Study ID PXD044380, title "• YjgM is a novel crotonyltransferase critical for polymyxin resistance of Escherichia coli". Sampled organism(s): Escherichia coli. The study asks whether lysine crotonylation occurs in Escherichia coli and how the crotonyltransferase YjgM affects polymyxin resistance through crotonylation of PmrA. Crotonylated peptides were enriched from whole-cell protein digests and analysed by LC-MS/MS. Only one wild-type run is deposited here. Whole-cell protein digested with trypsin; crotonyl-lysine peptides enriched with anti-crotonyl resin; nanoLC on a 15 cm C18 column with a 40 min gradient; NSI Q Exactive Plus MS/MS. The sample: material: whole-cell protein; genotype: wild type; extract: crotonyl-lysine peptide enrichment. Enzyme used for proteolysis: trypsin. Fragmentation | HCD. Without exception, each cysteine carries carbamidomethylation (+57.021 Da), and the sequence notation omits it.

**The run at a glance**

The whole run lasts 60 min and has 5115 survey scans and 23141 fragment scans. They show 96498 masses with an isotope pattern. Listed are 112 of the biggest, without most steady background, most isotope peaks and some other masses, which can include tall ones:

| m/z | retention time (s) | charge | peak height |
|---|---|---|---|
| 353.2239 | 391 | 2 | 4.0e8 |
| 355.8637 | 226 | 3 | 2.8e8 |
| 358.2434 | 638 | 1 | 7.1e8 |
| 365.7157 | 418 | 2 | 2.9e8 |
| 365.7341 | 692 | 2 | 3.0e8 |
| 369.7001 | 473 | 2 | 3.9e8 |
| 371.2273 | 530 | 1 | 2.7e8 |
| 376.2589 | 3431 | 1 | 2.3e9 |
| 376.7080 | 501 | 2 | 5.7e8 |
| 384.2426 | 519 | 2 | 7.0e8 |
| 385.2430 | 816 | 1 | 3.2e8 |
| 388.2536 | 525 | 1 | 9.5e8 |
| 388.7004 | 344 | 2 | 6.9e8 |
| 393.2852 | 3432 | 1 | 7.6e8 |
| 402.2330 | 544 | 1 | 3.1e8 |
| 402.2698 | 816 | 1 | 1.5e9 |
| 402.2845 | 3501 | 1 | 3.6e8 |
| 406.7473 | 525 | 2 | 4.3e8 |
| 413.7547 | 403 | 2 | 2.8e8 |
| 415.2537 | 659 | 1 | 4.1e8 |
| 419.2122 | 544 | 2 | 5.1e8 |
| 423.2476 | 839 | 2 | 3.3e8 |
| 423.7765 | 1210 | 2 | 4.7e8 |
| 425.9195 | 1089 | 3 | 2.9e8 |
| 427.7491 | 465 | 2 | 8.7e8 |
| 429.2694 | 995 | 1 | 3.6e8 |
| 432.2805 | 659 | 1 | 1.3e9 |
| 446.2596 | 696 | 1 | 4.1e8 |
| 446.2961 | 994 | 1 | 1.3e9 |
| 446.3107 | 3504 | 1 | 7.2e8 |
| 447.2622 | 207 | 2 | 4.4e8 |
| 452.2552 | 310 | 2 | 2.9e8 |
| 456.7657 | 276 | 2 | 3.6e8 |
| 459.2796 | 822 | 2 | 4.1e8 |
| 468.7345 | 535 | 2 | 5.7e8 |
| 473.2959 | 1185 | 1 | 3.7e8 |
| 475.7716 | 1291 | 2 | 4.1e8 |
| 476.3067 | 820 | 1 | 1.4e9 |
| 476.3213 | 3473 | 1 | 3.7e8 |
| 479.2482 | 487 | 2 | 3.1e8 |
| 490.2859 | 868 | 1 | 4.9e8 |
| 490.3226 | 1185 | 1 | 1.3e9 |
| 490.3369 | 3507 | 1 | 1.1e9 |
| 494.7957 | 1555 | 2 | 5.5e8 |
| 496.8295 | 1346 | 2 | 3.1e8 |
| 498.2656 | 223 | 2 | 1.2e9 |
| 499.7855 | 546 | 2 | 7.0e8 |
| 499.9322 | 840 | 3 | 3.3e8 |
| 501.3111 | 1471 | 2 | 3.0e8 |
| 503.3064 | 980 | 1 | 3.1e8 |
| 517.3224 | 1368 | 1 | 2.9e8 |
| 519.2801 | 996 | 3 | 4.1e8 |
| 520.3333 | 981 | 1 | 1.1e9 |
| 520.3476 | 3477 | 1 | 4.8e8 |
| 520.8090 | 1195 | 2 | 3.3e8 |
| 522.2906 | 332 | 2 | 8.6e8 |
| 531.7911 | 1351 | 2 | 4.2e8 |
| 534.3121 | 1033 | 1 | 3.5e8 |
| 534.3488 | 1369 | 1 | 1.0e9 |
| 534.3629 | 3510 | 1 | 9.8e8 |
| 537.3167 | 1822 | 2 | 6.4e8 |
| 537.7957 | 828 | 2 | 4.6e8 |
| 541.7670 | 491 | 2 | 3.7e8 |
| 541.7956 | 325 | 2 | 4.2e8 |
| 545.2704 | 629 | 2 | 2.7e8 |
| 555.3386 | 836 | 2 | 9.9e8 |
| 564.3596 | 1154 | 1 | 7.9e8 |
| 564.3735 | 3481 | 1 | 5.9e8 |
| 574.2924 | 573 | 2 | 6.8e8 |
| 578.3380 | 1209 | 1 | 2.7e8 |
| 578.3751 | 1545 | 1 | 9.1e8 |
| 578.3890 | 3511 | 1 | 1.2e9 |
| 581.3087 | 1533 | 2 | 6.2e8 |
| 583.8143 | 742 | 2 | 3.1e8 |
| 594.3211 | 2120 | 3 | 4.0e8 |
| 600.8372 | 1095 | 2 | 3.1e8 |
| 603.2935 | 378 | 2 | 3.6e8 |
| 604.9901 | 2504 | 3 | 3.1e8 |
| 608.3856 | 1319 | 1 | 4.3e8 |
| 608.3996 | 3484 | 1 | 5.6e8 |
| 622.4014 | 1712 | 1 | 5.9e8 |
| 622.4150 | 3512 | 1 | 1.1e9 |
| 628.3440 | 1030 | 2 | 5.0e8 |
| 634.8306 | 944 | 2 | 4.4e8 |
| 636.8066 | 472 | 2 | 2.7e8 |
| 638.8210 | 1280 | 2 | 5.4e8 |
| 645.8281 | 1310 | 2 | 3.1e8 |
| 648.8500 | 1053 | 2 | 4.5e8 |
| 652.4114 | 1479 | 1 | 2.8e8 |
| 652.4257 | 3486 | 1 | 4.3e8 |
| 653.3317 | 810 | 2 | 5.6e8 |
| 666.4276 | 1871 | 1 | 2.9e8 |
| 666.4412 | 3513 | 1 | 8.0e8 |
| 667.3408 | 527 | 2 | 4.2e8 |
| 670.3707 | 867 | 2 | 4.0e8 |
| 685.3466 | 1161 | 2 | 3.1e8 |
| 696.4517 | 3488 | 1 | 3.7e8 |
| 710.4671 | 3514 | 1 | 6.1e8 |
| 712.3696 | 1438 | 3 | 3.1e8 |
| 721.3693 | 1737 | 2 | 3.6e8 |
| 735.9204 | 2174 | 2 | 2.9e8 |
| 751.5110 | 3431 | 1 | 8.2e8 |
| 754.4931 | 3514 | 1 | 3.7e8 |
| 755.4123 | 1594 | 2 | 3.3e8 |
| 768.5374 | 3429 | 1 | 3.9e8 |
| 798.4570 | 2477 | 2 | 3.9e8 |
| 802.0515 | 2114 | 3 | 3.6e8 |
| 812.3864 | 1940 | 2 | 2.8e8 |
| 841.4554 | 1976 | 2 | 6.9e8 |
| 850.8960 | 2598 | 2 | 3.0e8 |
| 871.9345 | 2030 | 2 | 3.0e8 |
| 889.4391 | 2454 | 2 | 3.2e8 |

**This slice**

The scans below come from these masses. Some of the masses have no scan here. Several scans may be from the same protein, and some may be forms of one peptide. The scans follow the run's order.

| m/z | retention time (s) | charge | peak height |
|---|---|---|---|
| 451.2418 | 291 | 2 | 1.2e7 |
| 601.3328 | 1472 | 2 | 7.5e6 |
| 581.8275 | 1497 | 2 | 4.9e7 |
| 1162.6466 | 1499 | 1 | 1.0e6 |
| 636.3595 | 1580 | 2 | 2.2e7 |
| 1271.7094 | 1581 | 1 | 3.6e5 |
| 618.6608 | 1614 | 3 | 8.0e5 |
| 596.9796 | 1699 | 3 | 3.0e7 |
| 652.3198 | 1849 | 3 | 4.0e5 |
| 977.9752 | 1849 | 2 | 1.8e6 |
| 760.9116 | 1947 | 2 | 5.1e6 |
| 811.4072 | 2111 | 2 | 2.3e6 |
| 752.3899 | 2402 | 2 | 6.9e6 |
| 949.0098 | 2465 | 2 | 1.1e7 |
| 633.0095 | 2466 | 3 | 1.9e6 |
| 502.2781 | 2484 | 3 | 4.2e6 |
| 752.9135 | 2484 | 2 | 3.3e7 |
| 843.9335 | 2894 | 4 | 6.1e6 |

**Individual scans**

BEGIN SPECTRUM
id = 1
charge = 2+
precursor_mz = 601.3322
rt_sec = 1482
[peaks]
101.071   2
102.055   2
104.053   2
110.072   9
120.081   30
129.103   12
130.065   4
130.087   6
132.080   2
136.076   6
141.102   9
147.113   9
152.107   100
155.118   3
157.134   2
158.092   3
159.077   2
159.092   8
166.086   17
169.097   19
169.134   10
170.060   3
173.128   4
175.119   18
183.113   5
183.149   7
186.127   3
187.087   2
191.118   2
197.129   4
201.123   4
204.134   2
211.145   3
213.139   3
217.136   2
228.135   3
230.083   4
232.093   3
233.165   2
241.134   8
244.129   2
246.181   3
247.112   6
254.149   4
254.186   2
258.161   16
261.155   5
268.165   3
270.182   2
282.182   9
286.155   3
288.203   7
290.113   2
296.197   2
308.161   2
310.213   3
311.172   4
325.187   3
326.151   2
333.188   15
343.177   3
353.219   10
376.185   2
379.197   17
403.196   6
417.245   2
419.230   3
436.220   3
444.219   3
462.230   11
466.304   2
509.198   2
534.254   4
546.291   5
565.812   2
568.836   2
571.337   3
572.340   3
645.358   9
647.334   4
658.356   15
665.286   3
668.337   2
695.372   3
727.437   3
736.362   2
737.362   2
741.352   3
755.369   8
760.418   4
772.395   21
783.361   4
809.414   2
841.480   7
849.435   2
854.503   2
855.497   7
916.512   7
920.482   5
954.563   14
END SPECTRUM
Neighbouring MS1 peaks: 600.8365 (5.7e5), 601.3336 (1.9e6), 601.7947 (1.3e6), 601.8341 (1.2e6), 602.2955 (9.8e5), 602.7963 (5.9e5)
Sequence: WVGVLLSADNK
Confidence in the match: 90%
Source protein: dTDP-4-dehydrorhamnose 3,5-epimerase (rfbC, P37745)
Annotation: 147.11 [y1], 261.16 [y2], 376.19 [y3], 534.25 [y5], 647.33 [y6], 760.42 [y7], 916.51 [y9], 286.16 [b2], 343.18 [b3], 129.10 [y1-H2O], 130.09 [y1-NH3], 244.13 [y2-NH3], 841.48 [y8-H2O], 258.16 [a2], 159.09 [immonium W]

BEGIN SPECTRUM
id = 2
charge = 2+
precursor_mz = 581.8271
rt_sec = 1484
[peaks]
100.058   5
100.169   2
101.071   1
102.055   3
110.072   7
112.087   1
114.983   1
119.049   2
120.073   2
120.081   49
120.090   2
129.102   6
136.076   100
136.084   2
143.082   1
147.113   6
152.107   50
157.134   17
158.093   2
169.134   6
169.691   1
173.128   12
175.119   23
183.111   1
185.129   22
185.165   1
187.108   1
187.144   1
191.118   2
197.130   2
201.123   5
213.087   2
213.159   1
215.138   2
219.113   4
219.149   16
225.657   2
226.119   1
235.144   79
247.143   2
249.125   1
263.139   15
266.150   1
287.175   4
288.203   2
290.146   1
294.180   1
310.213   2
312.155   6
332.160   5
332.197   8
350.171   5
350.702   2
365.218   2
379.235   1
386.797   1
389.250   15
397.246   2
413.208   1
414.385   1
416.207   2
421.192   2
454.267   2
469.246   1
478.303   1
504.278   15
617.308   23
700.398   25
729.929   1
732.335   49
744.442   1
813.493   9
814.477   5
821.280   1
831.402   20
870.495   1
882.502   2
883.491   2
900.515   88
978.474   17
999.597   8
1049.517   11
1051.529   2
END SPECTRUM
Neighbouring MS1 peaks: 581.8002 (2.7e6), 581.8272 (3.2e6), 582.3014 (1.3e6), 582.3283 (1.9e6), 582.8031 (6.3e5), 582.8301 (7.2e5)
Sequence: YVSLK[+68.0262]DTIR
Confidence in the match: 99%
Source protein: ATP synthase subunit beta (atpD, P0ABB6)
Annotation: 175.12 [y1], 288.20 [y2], 389.25 [y3], 504.28 [y4], 700.40 [y5], 350.70 [y5^2], 900.52 [y7], 263.14 [b2], 350.17 [b3], 158.09 [y1-NH3], 882.50 [y7-H2O], 883.49 [y7-NH3], 332.16 [b3-H2O], 235.14 [a2], 173.13 [int SL-CO], 183.11 [int SL-H2O], 187.11 [int VS], 187.14 [int TI-CO], 197.13 [int TI-H2O], 201.12 [int SL], 215.14 [int TI], 310.21 [int LK[+68.0262]], 312.16 [int K[+68.0262]D], 379.24 [int SLK[+68.0262]-H2O], 397.25 [int SLK[+68.0262]], 112.09 [immonium R-NH3], 136.08 [immonium Y]

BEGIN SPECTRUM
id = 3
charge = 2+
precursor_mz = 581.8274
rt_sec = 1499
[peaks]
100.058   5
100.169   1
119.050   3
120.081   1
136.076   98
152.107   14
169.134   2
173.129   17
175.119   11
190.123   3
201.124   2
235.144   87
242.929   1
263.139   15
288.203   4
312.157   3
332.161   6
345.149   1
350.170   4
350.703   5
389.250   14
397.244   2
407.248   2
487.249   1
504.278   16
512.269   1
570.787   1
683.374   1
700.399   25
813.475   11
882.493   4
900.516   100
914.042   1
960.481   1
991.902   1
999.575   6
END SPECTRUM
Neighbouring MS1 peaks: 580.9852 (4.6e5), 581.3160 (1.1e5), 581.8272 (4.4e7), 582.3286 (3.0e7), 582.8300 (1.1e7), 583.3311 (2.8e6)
The same precursor as scan 2 and at about the same time. Recurring here: scan 2's b3, y1, y2, y3, y4, y5, y5^2 and y7.
Sequence: YVSLK[+68.0262]DTIR
Confidence in the match: 99%
Source protein: ATP synthase subunit beta (atpD, P0ABB6)
Annotation: 175.12 [y1], 288.20 [y2], 389.25 [y3], 504.28 [y4], 700.40 [y5], 350.70 [y5^2], 813.48 [y6], 407.25 [y6^2], 900.52 [y7], 999.58 [y8], 263.14 [b2], 350.17 [b3], 487.25 [y4-NH3], 683.37 [y5-NH3], 332.16 [b3-H2O], 235.14 [a2], 173.13 [int SL-CO], 201.12 [int SL], 312.16 [int K[+68.0262]D], 397.24 [int SLK[+68.0262]], 512.27 [int SLK[+68.0262]D], 136.08 [immonium Y]

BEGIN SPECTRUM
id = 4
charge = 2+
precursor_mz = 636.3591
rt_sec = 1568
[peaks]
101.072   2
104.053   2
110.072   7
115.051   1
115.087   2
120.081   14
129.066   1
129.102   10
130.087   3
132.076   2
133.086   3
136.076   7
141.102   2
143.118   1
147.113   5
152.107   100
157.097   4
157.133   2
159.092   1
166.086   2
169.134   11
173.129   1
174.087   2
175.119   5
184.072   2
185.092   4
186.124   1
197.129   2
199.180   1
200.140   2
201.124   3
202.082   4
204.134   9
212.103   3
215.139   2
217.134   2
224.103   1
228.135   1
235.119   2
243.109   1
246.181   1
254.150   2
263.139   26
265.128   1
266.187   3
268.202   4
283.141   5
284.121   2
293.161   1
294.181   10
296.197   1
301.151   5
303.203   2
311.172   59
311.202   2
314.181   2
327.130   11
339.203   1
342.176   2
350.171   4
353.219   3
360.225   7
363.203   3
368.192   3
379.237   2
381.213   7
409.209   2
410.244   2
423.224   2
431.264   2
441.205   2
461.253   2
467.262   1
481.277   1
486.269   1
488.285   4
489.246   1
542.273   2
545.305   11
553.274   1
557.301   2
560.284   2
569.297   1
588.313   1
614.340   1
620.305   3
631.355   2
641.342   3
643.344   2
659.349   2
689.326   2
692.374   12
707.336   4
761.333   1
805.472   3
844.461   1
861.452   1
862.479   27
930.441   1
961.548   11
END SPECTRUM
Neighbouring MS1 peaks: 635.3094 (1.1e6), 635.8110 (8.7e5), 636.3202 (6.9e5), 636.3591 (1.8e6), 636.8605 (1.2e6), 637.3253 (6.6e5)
Sequence: GGK[+68.0262]VGLFGGAGVGK
Confidence in the match: 99%
Source protein: ATP synthase subunit beta (atpD, P0ABB6)
Annotation: 147.11 [y1], 204.13 [y2], 303.20 [y3], 360.23 [y4], 431.26 [y5], 488.29 [y6], 545.31 [y7], 692.37 [y8], 862.48 [y10], 961.55 [y11], 481.28 [y11^2], 115.05 [b2], 311.17 [b3], 410.24 [b4], 467.26 [b5], 129.10 [y1-H2O], 130.09 [y1-NH3], 186.12 [y2-H2O], 293.16 [b3-H2O], 228.14 [int AGV], 243.11 [int GGAG], 353.22 [int GK[+68.0262]V], 120.08 [immonium F]

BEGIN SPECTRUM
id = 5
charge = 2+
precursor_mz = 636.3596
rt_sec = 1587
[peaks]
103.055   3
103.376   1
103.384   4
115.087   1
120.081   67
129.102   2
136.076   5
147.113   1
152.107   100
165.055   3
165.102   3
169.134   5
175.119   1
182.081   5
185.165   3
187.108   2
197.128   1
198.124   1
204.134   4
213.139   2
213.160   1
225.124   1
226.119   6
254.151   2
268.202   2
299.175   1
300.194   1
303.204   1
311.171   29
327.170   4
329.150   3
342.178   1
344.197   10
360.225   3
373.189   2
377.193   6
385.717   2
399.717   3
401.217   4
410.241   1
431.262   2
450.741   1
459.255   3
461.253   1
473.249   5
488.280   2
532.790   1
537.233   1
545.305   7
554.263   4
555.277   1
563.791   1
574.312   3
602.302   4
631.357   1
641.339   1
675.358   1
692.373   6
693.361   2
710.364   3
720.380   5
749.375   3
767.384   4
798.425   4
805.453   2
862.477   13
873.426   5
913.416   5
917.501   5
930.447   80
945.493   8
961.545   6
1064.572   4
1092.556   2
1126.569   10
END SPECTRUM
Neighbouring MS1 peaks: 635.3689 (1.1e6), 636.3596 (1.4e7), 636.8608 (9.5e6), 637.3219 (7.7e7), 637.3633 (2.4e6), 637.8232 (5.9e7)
The same precursor as scan 4 and at about the same time. Shared peaks include that scan's y3, y4, y5, y6, y7, y8, y10 and y11.
Sequence: GGK[+68.0262]VGLFGGAGVGK
Confidence in the match: 99%
Source protein: ATP synthase subunit beta (atpD, P0ABB6)
Annotation: 147.11 [y1], 204.13 [y2], 303.20 [y3], 360.23 [y4], 431.26 [y5], 488.28 [y6], 545.31 [y7], 692.37 [y8], 805.45 [y9], 862.48 [y10], 961.55 [y11], 311.17 [b3], 410.24 [b4], 129.10 [y1-H2O], 187.11 [y2-NH3], 120.08 [immonium F]

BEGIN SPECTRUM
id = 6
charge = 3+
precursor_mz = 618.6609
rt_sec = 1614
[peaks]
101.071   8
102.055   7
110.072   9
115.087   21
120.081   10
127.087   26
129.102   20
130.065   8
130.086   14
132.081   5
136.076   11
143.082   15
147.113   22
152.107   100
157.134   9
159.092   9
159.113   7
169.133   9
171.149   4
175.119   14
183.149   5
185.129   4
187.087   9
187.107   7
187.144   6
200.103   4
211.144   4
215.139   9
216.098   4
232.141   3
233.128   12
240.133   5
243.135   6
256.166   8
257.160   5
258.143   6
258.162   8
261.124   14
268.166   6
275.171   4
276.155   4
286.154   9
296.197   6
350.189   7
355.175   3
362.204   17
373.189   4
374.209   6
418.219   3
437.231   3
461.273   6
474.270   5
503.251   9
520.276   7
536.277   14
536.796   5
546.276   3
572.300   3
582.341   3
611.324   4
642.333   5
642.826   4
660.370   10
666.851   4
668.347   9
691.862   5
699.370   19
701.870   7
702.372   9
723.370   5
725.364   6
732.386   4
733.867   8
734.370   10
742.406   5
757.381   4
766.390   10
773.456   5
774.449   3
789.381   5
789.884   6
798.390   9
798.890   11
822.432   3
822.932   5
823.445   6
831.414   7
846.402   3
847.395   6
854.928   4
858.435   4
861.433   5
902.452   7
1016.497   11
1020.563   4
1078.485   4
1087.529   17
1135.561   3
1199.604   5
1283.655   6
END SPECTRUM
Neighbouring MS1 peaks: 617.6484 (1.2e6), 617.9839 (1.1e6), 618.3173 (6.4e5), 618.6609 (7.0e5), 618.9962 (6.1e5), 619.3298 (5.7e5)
Sequence: VWSVVK[+68.0262]ANAYGHGIER
Confidence in the match: 99%
Source protein: Alanine racemase, catabolic (dadX, Q8X4I9)
Annotation: 175.12 [y1], 474.27 [y4], 611.32 [y5], 668.35 [y6], 831.41 [y7], 902.45 [y8], 1016.50 [y9], 1087.53 [y10], 1283.66 [y11], 642.33 [y11^2], 691.86 [y12^2], 286.15 [b2], 373.19 [b3], 732.39 [y13-H2O^2], 355.18 [b3-H2O], 258.16 [a2], 102.06 [immonium E], 110.07 [immonium H], 136.08 [immonium Y], 159.09 [immonium W]

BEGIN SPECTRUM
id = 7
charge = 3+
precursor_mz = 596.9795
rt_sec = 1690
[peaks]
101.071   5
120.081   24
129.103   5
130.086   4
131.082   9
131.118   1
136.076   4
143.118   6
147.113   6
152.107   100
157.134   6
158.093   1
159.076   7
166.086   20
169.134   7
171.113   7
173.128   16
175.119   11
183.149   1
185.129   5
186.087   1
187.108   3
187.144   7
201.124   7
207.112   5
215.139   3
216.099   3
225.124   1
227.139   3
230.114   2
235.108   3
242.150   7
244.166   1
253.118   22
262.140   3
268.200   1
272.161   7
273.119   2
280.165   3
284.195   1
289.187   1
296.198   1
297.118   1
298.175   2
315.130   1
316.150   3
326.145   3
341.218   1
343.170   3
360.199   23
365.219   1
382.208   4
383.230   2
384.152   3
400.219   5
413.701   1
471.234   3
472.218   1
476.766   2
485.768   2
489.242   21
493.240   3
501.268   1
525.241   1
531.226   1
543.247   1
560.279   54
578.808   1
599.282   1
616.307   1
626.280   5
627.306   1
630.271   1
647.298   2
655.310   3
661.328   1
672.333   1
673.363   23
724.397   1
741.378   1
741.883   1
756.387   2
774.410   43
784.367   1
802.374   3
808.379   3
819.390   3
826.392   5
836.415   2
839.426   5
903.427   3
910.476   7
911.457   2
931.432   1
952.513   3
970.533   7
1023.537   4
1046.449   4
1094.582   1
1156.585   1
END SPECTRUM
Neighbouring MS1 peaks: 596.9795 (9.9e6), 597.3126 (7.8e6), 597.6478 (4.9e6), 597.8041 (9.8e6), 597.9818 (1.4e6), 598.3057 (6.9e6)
Sequence: no peptide assigned

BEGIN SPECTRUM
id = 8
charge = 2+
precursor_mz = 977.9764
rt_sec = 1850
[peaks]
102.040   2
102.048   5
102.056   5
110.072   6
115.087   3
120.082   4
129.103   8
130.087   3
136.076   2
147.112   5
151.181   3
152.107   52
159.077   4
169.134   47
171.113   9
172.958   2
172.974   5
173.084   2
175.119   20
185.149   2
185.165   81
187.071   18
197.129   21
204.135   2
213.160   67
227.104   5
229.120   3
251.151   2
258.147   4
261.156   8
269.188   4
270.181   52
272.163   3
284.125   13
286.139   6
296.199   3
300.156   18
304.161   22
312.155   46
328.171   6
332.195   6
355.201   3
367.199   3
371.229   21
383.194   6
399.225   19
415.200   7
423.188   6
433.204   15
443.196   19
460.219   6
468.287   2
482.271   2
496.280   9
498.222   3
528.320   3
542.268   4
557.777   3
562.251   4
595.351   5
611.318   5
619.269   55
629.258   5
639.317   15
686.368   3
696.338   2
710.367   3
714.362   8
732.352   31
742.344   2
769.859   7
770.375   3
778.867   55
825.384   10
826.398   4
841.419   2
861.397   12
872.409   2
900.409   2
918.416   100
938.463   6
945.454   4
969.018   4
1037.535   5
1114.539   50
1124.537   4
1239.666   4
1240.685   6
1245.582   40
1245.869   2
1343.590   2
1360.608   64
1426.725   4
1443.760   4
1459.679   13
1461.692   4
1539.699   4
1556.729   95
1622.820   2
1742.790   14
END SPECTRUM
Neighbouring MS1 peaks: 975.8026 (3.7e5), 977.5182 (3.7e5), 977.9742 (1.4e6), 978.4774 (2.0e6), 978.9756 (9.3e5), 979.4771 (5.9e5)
Sequence: VLGEPVDMK[+68.0262]GEIGEEER
Confidence in the match: 90%
Source protein: ATP synthase subunit beta (atpD, P0ABB6)
Annotation: 175.12 [y1], 304.16 [y2], 433.20 [y3], 562.25 [y4], 619.27 [y5], 732.35 [y6], 861.40 [y7], 918.42 [y8], 1114.54 [y9], 557.78 [y9^2], 1245.58 [y10], 1360.61 [y11], 1459.68 [y12], 1556.73 [y13], 778.87 [y13^2], 1742.79 [y15], 213.16 [b2], 270.18 [b3], 399.23 [b4], 496.28 [b5], 595.35 [b6], 710.37 [b7], 841.42 [b8], 1037.54 [b9], 826.40 [b15^2], 415.20 [y3-H2O], 900.41 [y8-H2O], 1343.59 [y11-NH3], 1539.70 [y13-NH3], 769.86 [y13-H2O^2], 185.17 [a2], 371.23 [a4], 159.08 [int GE-CO], 169.13 [int PV-CO], 171.11 [int LG], 187.07 [int GE], 197.13 [int PV], 227.10 [int EP], 284.13 [int GEP], 300.16 [int LGE], 312.16 [int PVD], 328.17 [int MK[+68.0262]], 383.19 [int K[+68.0262]GE], 443.20 [int DMK[+68.0262]], 542.27 [int VDMK[+68.0262]], 639.32 [int PVDMK[+68.0262]], 696.34 [int PVDMK[+68.0262]G], 102.06 [immonium E]

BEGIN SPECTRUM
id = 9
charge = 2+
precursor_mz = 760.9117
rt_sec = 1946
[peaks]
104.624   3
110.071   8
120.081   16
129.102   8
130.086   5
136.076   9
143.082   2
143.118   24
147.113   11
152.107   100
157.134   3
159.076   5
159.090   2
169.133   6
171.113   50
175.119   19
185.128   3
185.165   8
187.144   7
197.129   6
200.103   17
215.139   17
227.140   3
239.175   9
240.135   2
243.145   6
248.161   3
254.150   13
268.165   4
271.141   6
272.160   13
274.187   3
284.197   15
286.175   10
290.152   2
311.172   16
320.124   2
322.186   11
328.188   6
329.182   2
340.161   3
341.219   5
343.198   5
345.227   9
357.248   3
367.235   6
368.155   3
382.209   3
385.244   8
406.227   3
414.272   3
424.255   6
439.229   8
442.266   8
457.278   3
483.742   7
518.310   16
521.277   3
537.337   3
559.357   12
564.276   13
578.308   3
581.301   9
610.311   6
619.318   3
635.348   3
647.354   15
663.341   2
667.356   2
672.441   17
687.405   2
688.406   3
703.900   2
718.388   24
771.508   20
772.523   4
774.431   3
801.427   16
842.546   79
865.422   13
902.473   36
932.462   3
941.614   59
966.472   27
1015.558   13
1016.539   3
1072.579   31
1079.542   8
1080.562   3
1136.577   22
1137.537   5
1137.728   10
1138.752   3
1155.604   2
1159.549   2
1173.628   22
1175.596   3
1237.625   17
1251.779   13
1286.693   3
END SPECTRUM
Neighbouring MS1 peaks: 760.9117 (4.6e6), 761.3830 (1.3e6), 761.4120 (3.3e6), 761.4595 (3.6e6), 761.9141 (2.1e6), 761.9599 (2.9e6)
Sequence: VALTGLTM[+15.9949]AEK[+68.0262]FR
Confidence in the match: 99%
Source protein: ATP synthase subunit beta (atpD, P0ABB6)
Annotation: 175.12 [y1], 322.19 [y2], 518.31 [y3], 647.35 [y4], 718.39 [y5], 865.42 [y6], 966.47 [y7], 483.74 [y7^2], 1136.58 [y9], 1237.63 [y10], 619.32 [y10^2], 171.11 [b2], 284.20 [b3], 385.24 [b4], 442.27 [b5], 801.43 [y6-CH4SO], 902.47 [y7-CH4SO], 1015.56 [y8-CH4SO], 1072.58 [y9-CH4SO], 1173.63 [y10-CH4SO], 610.31 [y10-H2O^2], 367.24 [b4-H2O], 424.26 [b5-H2O], 537.34 [b6-H2O], 143.12 [a2], 357.25 [a4], 414.27 [a5], 254.15 [int LTG-H2O], 268.17 [int ALT-H2O], 272.16 [int LTG], 286.18 [int ALT], 343.20 [int ALTG], 120.08 [immonium F]

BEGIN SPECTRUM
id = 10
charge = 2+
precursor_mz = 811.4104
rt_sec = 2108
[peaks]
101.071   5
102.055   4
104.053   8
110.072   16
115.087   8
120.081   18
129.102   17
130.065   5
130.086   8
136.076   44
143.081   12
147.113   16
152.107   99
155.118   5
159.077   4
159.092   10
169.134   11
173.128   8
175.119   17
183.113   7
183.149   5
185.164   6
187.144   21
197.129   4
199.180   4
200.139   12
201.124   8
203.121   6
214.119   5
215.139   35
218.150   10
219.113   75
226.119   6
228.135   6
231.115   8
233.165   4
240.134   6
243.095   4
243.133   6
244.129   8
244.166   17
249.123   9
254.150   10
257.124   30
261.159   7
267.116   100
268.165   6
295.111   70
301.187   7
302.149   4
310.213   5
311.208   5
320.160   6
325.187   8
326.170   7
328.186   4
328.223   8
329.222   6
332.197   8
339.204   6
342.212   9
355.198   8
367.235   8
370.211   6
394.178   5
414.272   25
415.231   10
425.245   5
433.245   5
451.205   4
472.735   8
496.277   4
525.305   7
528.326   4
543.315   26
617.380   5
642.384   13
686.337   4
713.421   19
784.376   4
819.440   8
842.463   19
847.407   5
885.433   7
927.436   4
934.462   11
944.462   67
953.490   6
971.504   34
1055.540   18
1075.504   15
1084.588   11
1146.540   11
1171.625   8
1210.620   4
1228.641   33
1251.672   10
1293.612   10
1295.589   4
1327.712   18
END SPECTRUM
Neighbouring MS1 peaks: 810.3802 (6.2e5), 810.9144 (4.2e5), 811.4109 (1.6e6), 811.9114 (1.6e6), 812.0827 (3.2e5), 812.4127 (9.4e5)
Sequence: YMVGSIEEAVEK[+68.0262]AK
Confidence in the match: 90%
Source protein: ATP synthase subunit beta (atpD, P0ABB6)
Annotation: 147.11 [y1], 218.15 [y2], 414.27 [y3], 543.32 [y4], 642.38 [y5], 713.42 [y6], 842.46 [y7], 971.50 [y8], 1084.59 [y9], 1171.63 [y10], 1228.64 [y11], 1327.71 [y12], 295.11 [b2], 394.18 [b3], 451.21 [b4], 129.10 [y1-H2O], 130.09 [y1-NH3], 200.14 [y2-H2O], 201.12 [y2-NH3], 525.31 [y4-H2O], 953.49 [y8-H2O], 267.12 [a2], 226.12 [int VGS-H2O], 244.13 [int VGS], 496.28 [int AVEK[+68.0262]], 102.06 [immonium E], 104.05 [immonium M], 136.08 [immonium Y]

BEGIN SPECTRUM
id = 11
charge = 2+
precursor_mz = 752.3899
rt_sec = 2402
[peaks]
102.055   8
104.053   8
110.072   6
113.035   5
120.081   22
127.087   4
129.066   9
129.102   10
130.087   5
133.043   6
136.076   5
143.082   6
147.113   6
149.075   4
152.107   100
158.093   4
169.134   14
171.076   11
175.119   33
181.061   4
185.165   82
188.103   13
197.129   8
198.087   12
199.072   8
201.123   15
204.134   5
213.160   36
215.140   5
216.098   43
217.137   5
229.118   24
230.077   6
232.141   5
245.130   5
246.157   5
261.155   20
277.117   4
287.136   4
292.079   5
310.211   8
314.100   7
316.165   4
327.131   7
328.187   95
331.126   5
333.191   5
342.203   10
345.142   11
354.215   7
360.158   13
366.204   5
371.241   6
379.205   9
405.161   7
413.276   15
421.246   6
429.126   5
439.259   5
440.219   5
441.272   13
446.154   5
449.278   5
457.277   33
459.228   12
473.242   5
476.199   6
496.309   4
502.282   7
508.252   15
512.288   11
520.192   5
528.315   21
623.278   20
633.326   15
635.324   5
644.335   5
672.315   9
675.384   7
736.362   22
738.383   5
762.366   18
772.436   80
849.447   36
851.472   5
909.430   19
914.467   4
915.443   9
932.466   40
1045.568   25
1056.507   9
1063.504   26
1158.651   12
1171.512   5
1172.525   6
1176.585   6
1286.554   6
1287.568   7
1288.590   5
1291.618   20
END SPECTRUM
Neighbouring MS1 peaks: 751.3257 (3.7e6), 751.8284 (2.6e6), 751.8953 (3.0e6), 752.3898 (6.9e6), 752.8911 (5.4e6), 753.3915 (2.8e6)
Sequence: VIDLMCPFAK[+68.0262]GGK
Confidence in the match: 99%
Source protein: ATP synthase subunit beta (atpD, P0ABB6)
Annotation: 147.11 [y1], 204.13 [y2], 261.16 [y3], 457.28 [y4], 528.32 [y5], 675.38 [y6], 772.44 [y7], 932.47 [y8], 1063.50 [y9], 1176.59 [y10], 1291.62 [y11], 213.16 [b2], 328.19 [b3], 441.27 [b4], 129.10 [y1-H2O], 130.09 [y1-NH3], 915.44 [y8-NH3], 185.17 [a2], 413.28 [a4], 316.17 [int PFA], 342.20 [int IDL], 360.16 [int DLM], 405.16 [int LMC], 473.24 [int IDLM], 476.20 [int CPFA], 512.29 [int PFAK[+68.0262]], 520.19 [int DLMC], 104.05 [immonium M], 120.08 [immonium F], 133.04 [immonium C(cam)]

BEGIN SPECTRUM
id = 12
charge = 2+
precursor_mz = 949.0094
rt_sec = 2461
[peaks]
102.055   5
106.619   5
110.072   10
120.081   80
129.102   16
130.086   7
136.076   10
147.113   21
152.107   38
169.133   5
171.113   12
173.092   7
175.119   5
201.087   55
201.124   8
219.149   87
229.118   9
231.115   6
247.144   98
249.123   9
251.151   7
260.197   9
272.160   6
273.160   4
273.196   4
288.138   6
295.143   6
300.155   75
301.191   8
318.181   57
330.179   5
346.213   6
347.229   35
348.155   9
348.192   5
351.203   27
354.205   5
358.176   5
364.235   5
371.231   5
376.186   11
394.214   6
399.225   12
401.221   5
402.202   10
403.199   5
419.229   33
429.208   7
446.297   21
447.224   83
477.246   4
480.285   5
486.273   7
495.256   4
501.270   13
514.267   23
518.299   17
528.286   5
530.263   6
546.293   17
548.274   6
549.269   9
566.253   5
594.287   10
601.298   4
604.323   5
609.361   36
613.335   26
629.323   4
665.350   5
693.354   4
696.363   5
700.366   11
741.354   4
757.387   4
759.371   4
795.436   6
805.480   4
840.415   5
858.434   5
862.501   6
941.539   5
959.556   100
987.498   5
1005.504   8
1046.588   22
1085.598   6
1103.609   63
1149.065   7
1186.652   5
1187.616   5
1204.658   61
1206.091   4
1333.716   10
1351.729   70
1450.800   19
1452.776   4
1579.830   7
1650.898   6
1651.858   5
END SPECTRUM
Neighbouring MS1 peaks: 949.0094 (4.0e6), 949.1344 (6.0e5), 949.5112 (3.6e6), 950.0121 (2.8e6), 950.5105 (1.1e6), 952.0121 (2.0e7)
Sequence: FVAEVFTGSPGK[+68.0262]YVSLK
Confidence in the match: 90%
Source protein: ATP synthase subunit beta (atpD, P0ABB6)
Annotation: 147.11 [y1], 260.20 [y2], 347.23 [y3], 446.30 [y4], 609.36 [y5], 805.48 [y6], 862.50 [y7], 959.56 [y8], 480.29 [y8^2], 1046.59 [y9], 1103.61 [y10], 1204.66 [y11], 1351.73 [y12], 1450.80 [y13], 1579.83 [y14], 247.14 [b2], 318.18 [b3], 447.22 [b4], 546.29 [b5], 693.35 [b6], 129.10 [y1-H2O], 130.09 [y1-NH3], 941.54 [y8-H2O], 1085.60 [y10-H2O], 1186.65 [y11-H2O], 1333.72 [y12-H2O], 528.29 [b5-H2O], 219.15 [a2], 419.23 [a4], 518.30 [a5], 171.11 [int VA], 173.09 [int AE-CO], 201.09 [int AE], 201.12 [int SL], 229.12 [int EV], 231.12 [int FT-H2O], 249.12 [int FT], 300.16 [int VAE], 330.18 [int VFT-H2O], 348.19 [int VFT], 351.20 [int PGK[+68.0262]], 358.18 [int EVF-H2O], 376.19 [int EVF], 399.23 [int VAEV], 514.27 [int PGK[+68.0262]Y], 613.34 [int PGK[+68.0262]YV], 700.37 [int PGK[+68.0262]YVS], 102.06 [immonium E], 120.08 [immonium F], 136.08 [immonium Y]

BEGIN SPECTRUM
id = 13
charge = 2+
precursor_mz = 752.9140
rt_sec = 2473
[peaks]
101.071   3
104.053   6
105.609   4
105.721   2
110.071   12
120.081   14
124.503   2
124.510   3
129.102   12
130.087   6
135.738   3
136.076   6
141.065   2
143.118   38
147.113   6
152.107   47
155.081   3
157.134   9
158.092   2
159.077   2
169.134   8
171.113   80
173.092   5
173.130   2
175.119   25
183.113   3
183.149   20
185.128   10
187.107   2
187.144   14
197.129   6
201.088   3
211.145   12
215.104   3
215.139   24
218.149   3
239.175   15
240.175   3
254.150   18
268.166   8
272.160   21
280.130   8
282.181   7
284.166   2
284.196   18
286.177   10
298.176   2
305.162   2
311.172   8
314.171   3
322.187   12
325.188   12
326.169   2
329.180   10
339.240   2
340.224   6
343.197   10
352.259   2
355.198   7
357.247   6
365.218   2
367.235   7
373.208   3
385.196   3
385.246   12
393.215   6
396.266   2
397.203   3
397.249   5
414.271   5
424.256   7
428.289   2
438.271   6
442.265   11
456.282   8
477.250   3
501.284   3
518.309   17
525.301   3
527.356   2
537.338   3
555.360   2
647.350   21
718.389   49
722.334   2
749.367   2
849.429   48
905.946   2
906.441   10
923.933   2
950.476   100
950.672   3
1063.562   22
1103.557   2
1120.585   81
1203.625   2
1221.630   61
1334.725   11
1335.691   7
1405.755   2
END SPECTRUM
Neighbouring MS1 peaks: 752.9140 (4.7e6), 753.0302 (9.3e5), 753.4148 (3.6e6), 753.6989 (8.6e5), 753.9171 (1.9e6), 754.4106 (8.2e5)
Compared with scan 9, the neutral mass is about 16.00 Da lighter. Shared peaks include that scan's b3, b4, b5, y1, y2, y3, y4 and y5. Shifted by that mass: scan 9's y6 to 849.43, y7 to 950.48, y9 to 1120.59, y10 to 1221.63.
Sequence: VALTGLTMAEK[+68.0262]FR
Confidence in the match: 99%
Source protein: ATP synthase subunit beta (atpD, P0ABB6)
Annotation: 175.12 [y1], 322.19 [y2], 518.31 [y3], 647.35 [y4], 718.39 [y5], 849.43 [y6], 950.48 [y7], 1063.56 [y8], 1120.59 [y9], 1221.63 [y10], 1334.73 [y11], 1405.76 [y12], 171.11 [b2], 284.20 [b3], 385.25 [b4], 442.27 [b5], 158.09 [y1-NH3], 305.16 [y2-NH3], 501.28 [y3-NH3], 1103.56 [y9-NH3], 1203.63 [y10-H2O], 367.24 [b4-H2O], 424.26 [b5-H2O], 537.34 [b6-H2O], 143.12 [a2], 357.25 [a4], 414.27 [a5], 141.07 [int TG-H2O], 157.13 [int AL-CO], 159.08 [int TG], 173.09 [int AE-CO], 185.13 [int AL], 187.14 [int LT-CO], 197.13 [int LT-H2O], 201.09 [int AE], 215.14 [int LT], 254.15 [int LTG-H2O], 268.17 [int ALT-H2O], 272.16 [int LTG], 286.18 [int ALT], 298.18 [int EK[+68.0262]-CO], 326.17 [int EK[+68.0262]], 343.20 [int ALTG], 373.21 [int TGLT], 104.05 [immonium M], 120.08 [immonium F]

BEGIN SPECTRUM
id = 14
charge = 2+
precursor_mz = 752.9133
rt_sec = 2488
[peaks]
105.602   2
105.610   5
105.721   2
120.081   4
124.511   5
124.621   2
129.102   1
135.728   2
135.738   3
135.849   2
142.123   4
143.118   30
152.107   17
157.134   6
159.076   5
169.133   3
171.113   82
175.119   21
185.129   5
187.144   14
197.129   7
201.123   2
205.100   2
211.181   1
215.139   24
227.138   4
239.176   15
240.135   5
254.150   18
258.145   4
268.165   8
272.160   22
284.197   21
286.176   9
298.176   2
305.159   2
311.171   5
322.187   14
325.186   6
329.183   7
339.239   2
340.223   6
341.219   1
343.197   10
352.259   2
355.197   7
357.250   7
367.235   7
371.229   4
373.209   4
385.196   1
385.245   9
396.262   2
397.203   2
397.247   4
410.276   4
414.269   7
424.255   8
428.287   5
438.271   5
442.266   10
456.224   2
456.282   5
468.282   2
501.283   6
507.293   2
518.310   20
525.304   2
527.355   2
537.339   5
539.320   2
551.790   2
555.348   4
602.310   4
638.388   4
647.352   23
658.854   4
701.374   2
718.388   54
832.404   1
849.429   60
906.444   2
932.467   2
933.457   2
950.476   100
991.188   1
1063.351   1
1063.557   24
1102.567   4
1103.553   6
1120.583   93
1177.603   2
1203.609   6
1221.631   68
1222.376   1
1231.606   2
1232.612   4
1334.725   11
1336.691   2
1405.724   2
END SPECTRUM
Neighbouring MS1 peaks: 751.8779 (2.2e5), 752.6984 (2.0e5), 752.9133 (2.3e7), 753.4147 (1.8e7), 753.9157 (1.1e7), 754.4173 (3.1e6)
The same precursor as scan 13 and at about the same time. Shared peaks include that scan's y4, y5, y6, y7, y8, y9, y10 and y11.
Sequence: VALTGLTMAEK[+68.0262]FR
Confidence in the match: 99%
Source protein: ATP synthase subunit beta (atpD, P0ABB6)
Annotation: 175.12 [y1], 322.19 [y2], 518.31 [y3], 647.35 [y4], 718.39 [y5], 849.43 [y6], 950.48 [y7], 1063.56 [y8], 1120.58 [y9], 1221.63 [y10], 1334.73 [y11], 171.11 [b2], 284.20 [b3], 385.25 [b4], 442.27 [b5], 555.35 [b6], 305.16 [y2-NH3], 501.28 [y3-NH3], 832.40 [y6-NH3], 932.47 [y7-H2O], 933.46 [y7-NH3], 1102.57 [y9-H2O], 1103.55 [y9-NH3], 551.79 [y9-H2O^2], 1203.61 [y10-H2O], 602.31 [y10-H2O^2], 658.85 [y11-H2O^2], 367.24 [b4-H2O], 424.26 [b5-H2O], 537.34 [b6-H2O], 638.39 [b7-H2O], 143.12 [a2], 357.25 [a4], 414.27 [a5], 527.36 [a6], 157.13 [int AL-CO], 159.08 [int TG], 185.13 [int AL], 187.14 [int LT-CO], 197.13 [int LT-H2O], 215.14 [int LT], 254.15 [int LTG-H2O], 268.17 [int ALT-H2O], 272.16 [int LTG], 286.18 [int ALT], 343.20 [int ALTG], 373.21 [int TGLT], 120.08 [immonium F]

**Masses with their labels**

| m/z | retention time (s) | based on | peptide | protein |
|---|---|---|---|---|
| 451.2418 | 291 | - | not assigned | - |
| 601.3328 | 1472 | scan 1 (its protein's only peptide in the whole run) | WVGVLLSADNK | rfbC (rests on one peptide) |
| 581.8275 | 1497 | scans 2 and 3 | YVSLK[+68.0262]DTIR | atpD |
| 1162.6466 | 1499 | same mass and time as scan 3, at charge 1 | YVSLK[+68.0262]DTIR | atpD |
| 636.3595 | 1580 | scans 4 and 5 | GGK[+68.0262]VGLFGGAGVGK | atpD |
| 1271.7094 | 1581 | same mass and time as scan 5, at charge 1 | GGK[+68.0262]VGLFGGAGVGK | atpD |
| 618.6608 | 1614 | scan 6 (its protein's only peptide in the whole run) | VWSVVK[+68.0262]ANAYGHGIER | dadX (rests on one peptide) |
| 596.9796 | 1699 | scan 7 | not assigned | - |
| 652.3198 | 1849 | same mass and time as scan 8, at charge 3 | VLGEPVDMK[+68.0262]GEIGEEER | atpD |
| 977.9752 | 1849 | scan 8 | VLGEPVDMK[+68.0262]GEIGEEER | atpD |
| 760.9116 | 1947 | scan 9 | VALTGLTM[+15.9949]AEK[+68.0262]FR | atpD |
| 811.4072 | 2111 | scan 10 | YMVGSIEEAVEK[+68.0262]AK | atpD |
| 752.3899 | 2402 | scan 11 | VIDLMCPFAK[+68.0262]GGK | atpD |
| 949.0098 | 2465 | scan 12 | FVAEVFTGSPGK[+68.0262]YVSLK | atpD |
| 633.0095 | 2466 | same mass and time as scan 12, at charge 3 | FVAEVFTGSPGK[+68.0262]YVSLK | atpD |
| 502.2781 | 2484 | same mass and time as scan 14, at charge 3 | VALTGLTMAEK[+68.0262]FR | atpD |
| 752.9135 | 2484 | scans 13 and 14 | VALTGLTMAEK[+68.0262]FR | atpD |
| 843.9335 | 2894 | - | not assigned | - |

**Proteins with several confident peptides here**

- Scans 2, 3, 4, 5, 8, 9, 10, 11, 12, 13 and 14: 7 peptides of ATP synthase subunit beta (atpD, P0ABB6). These scans cover residues 91-107, 133-156, 220-232, 406-426 and 445-458 of its 460 residues.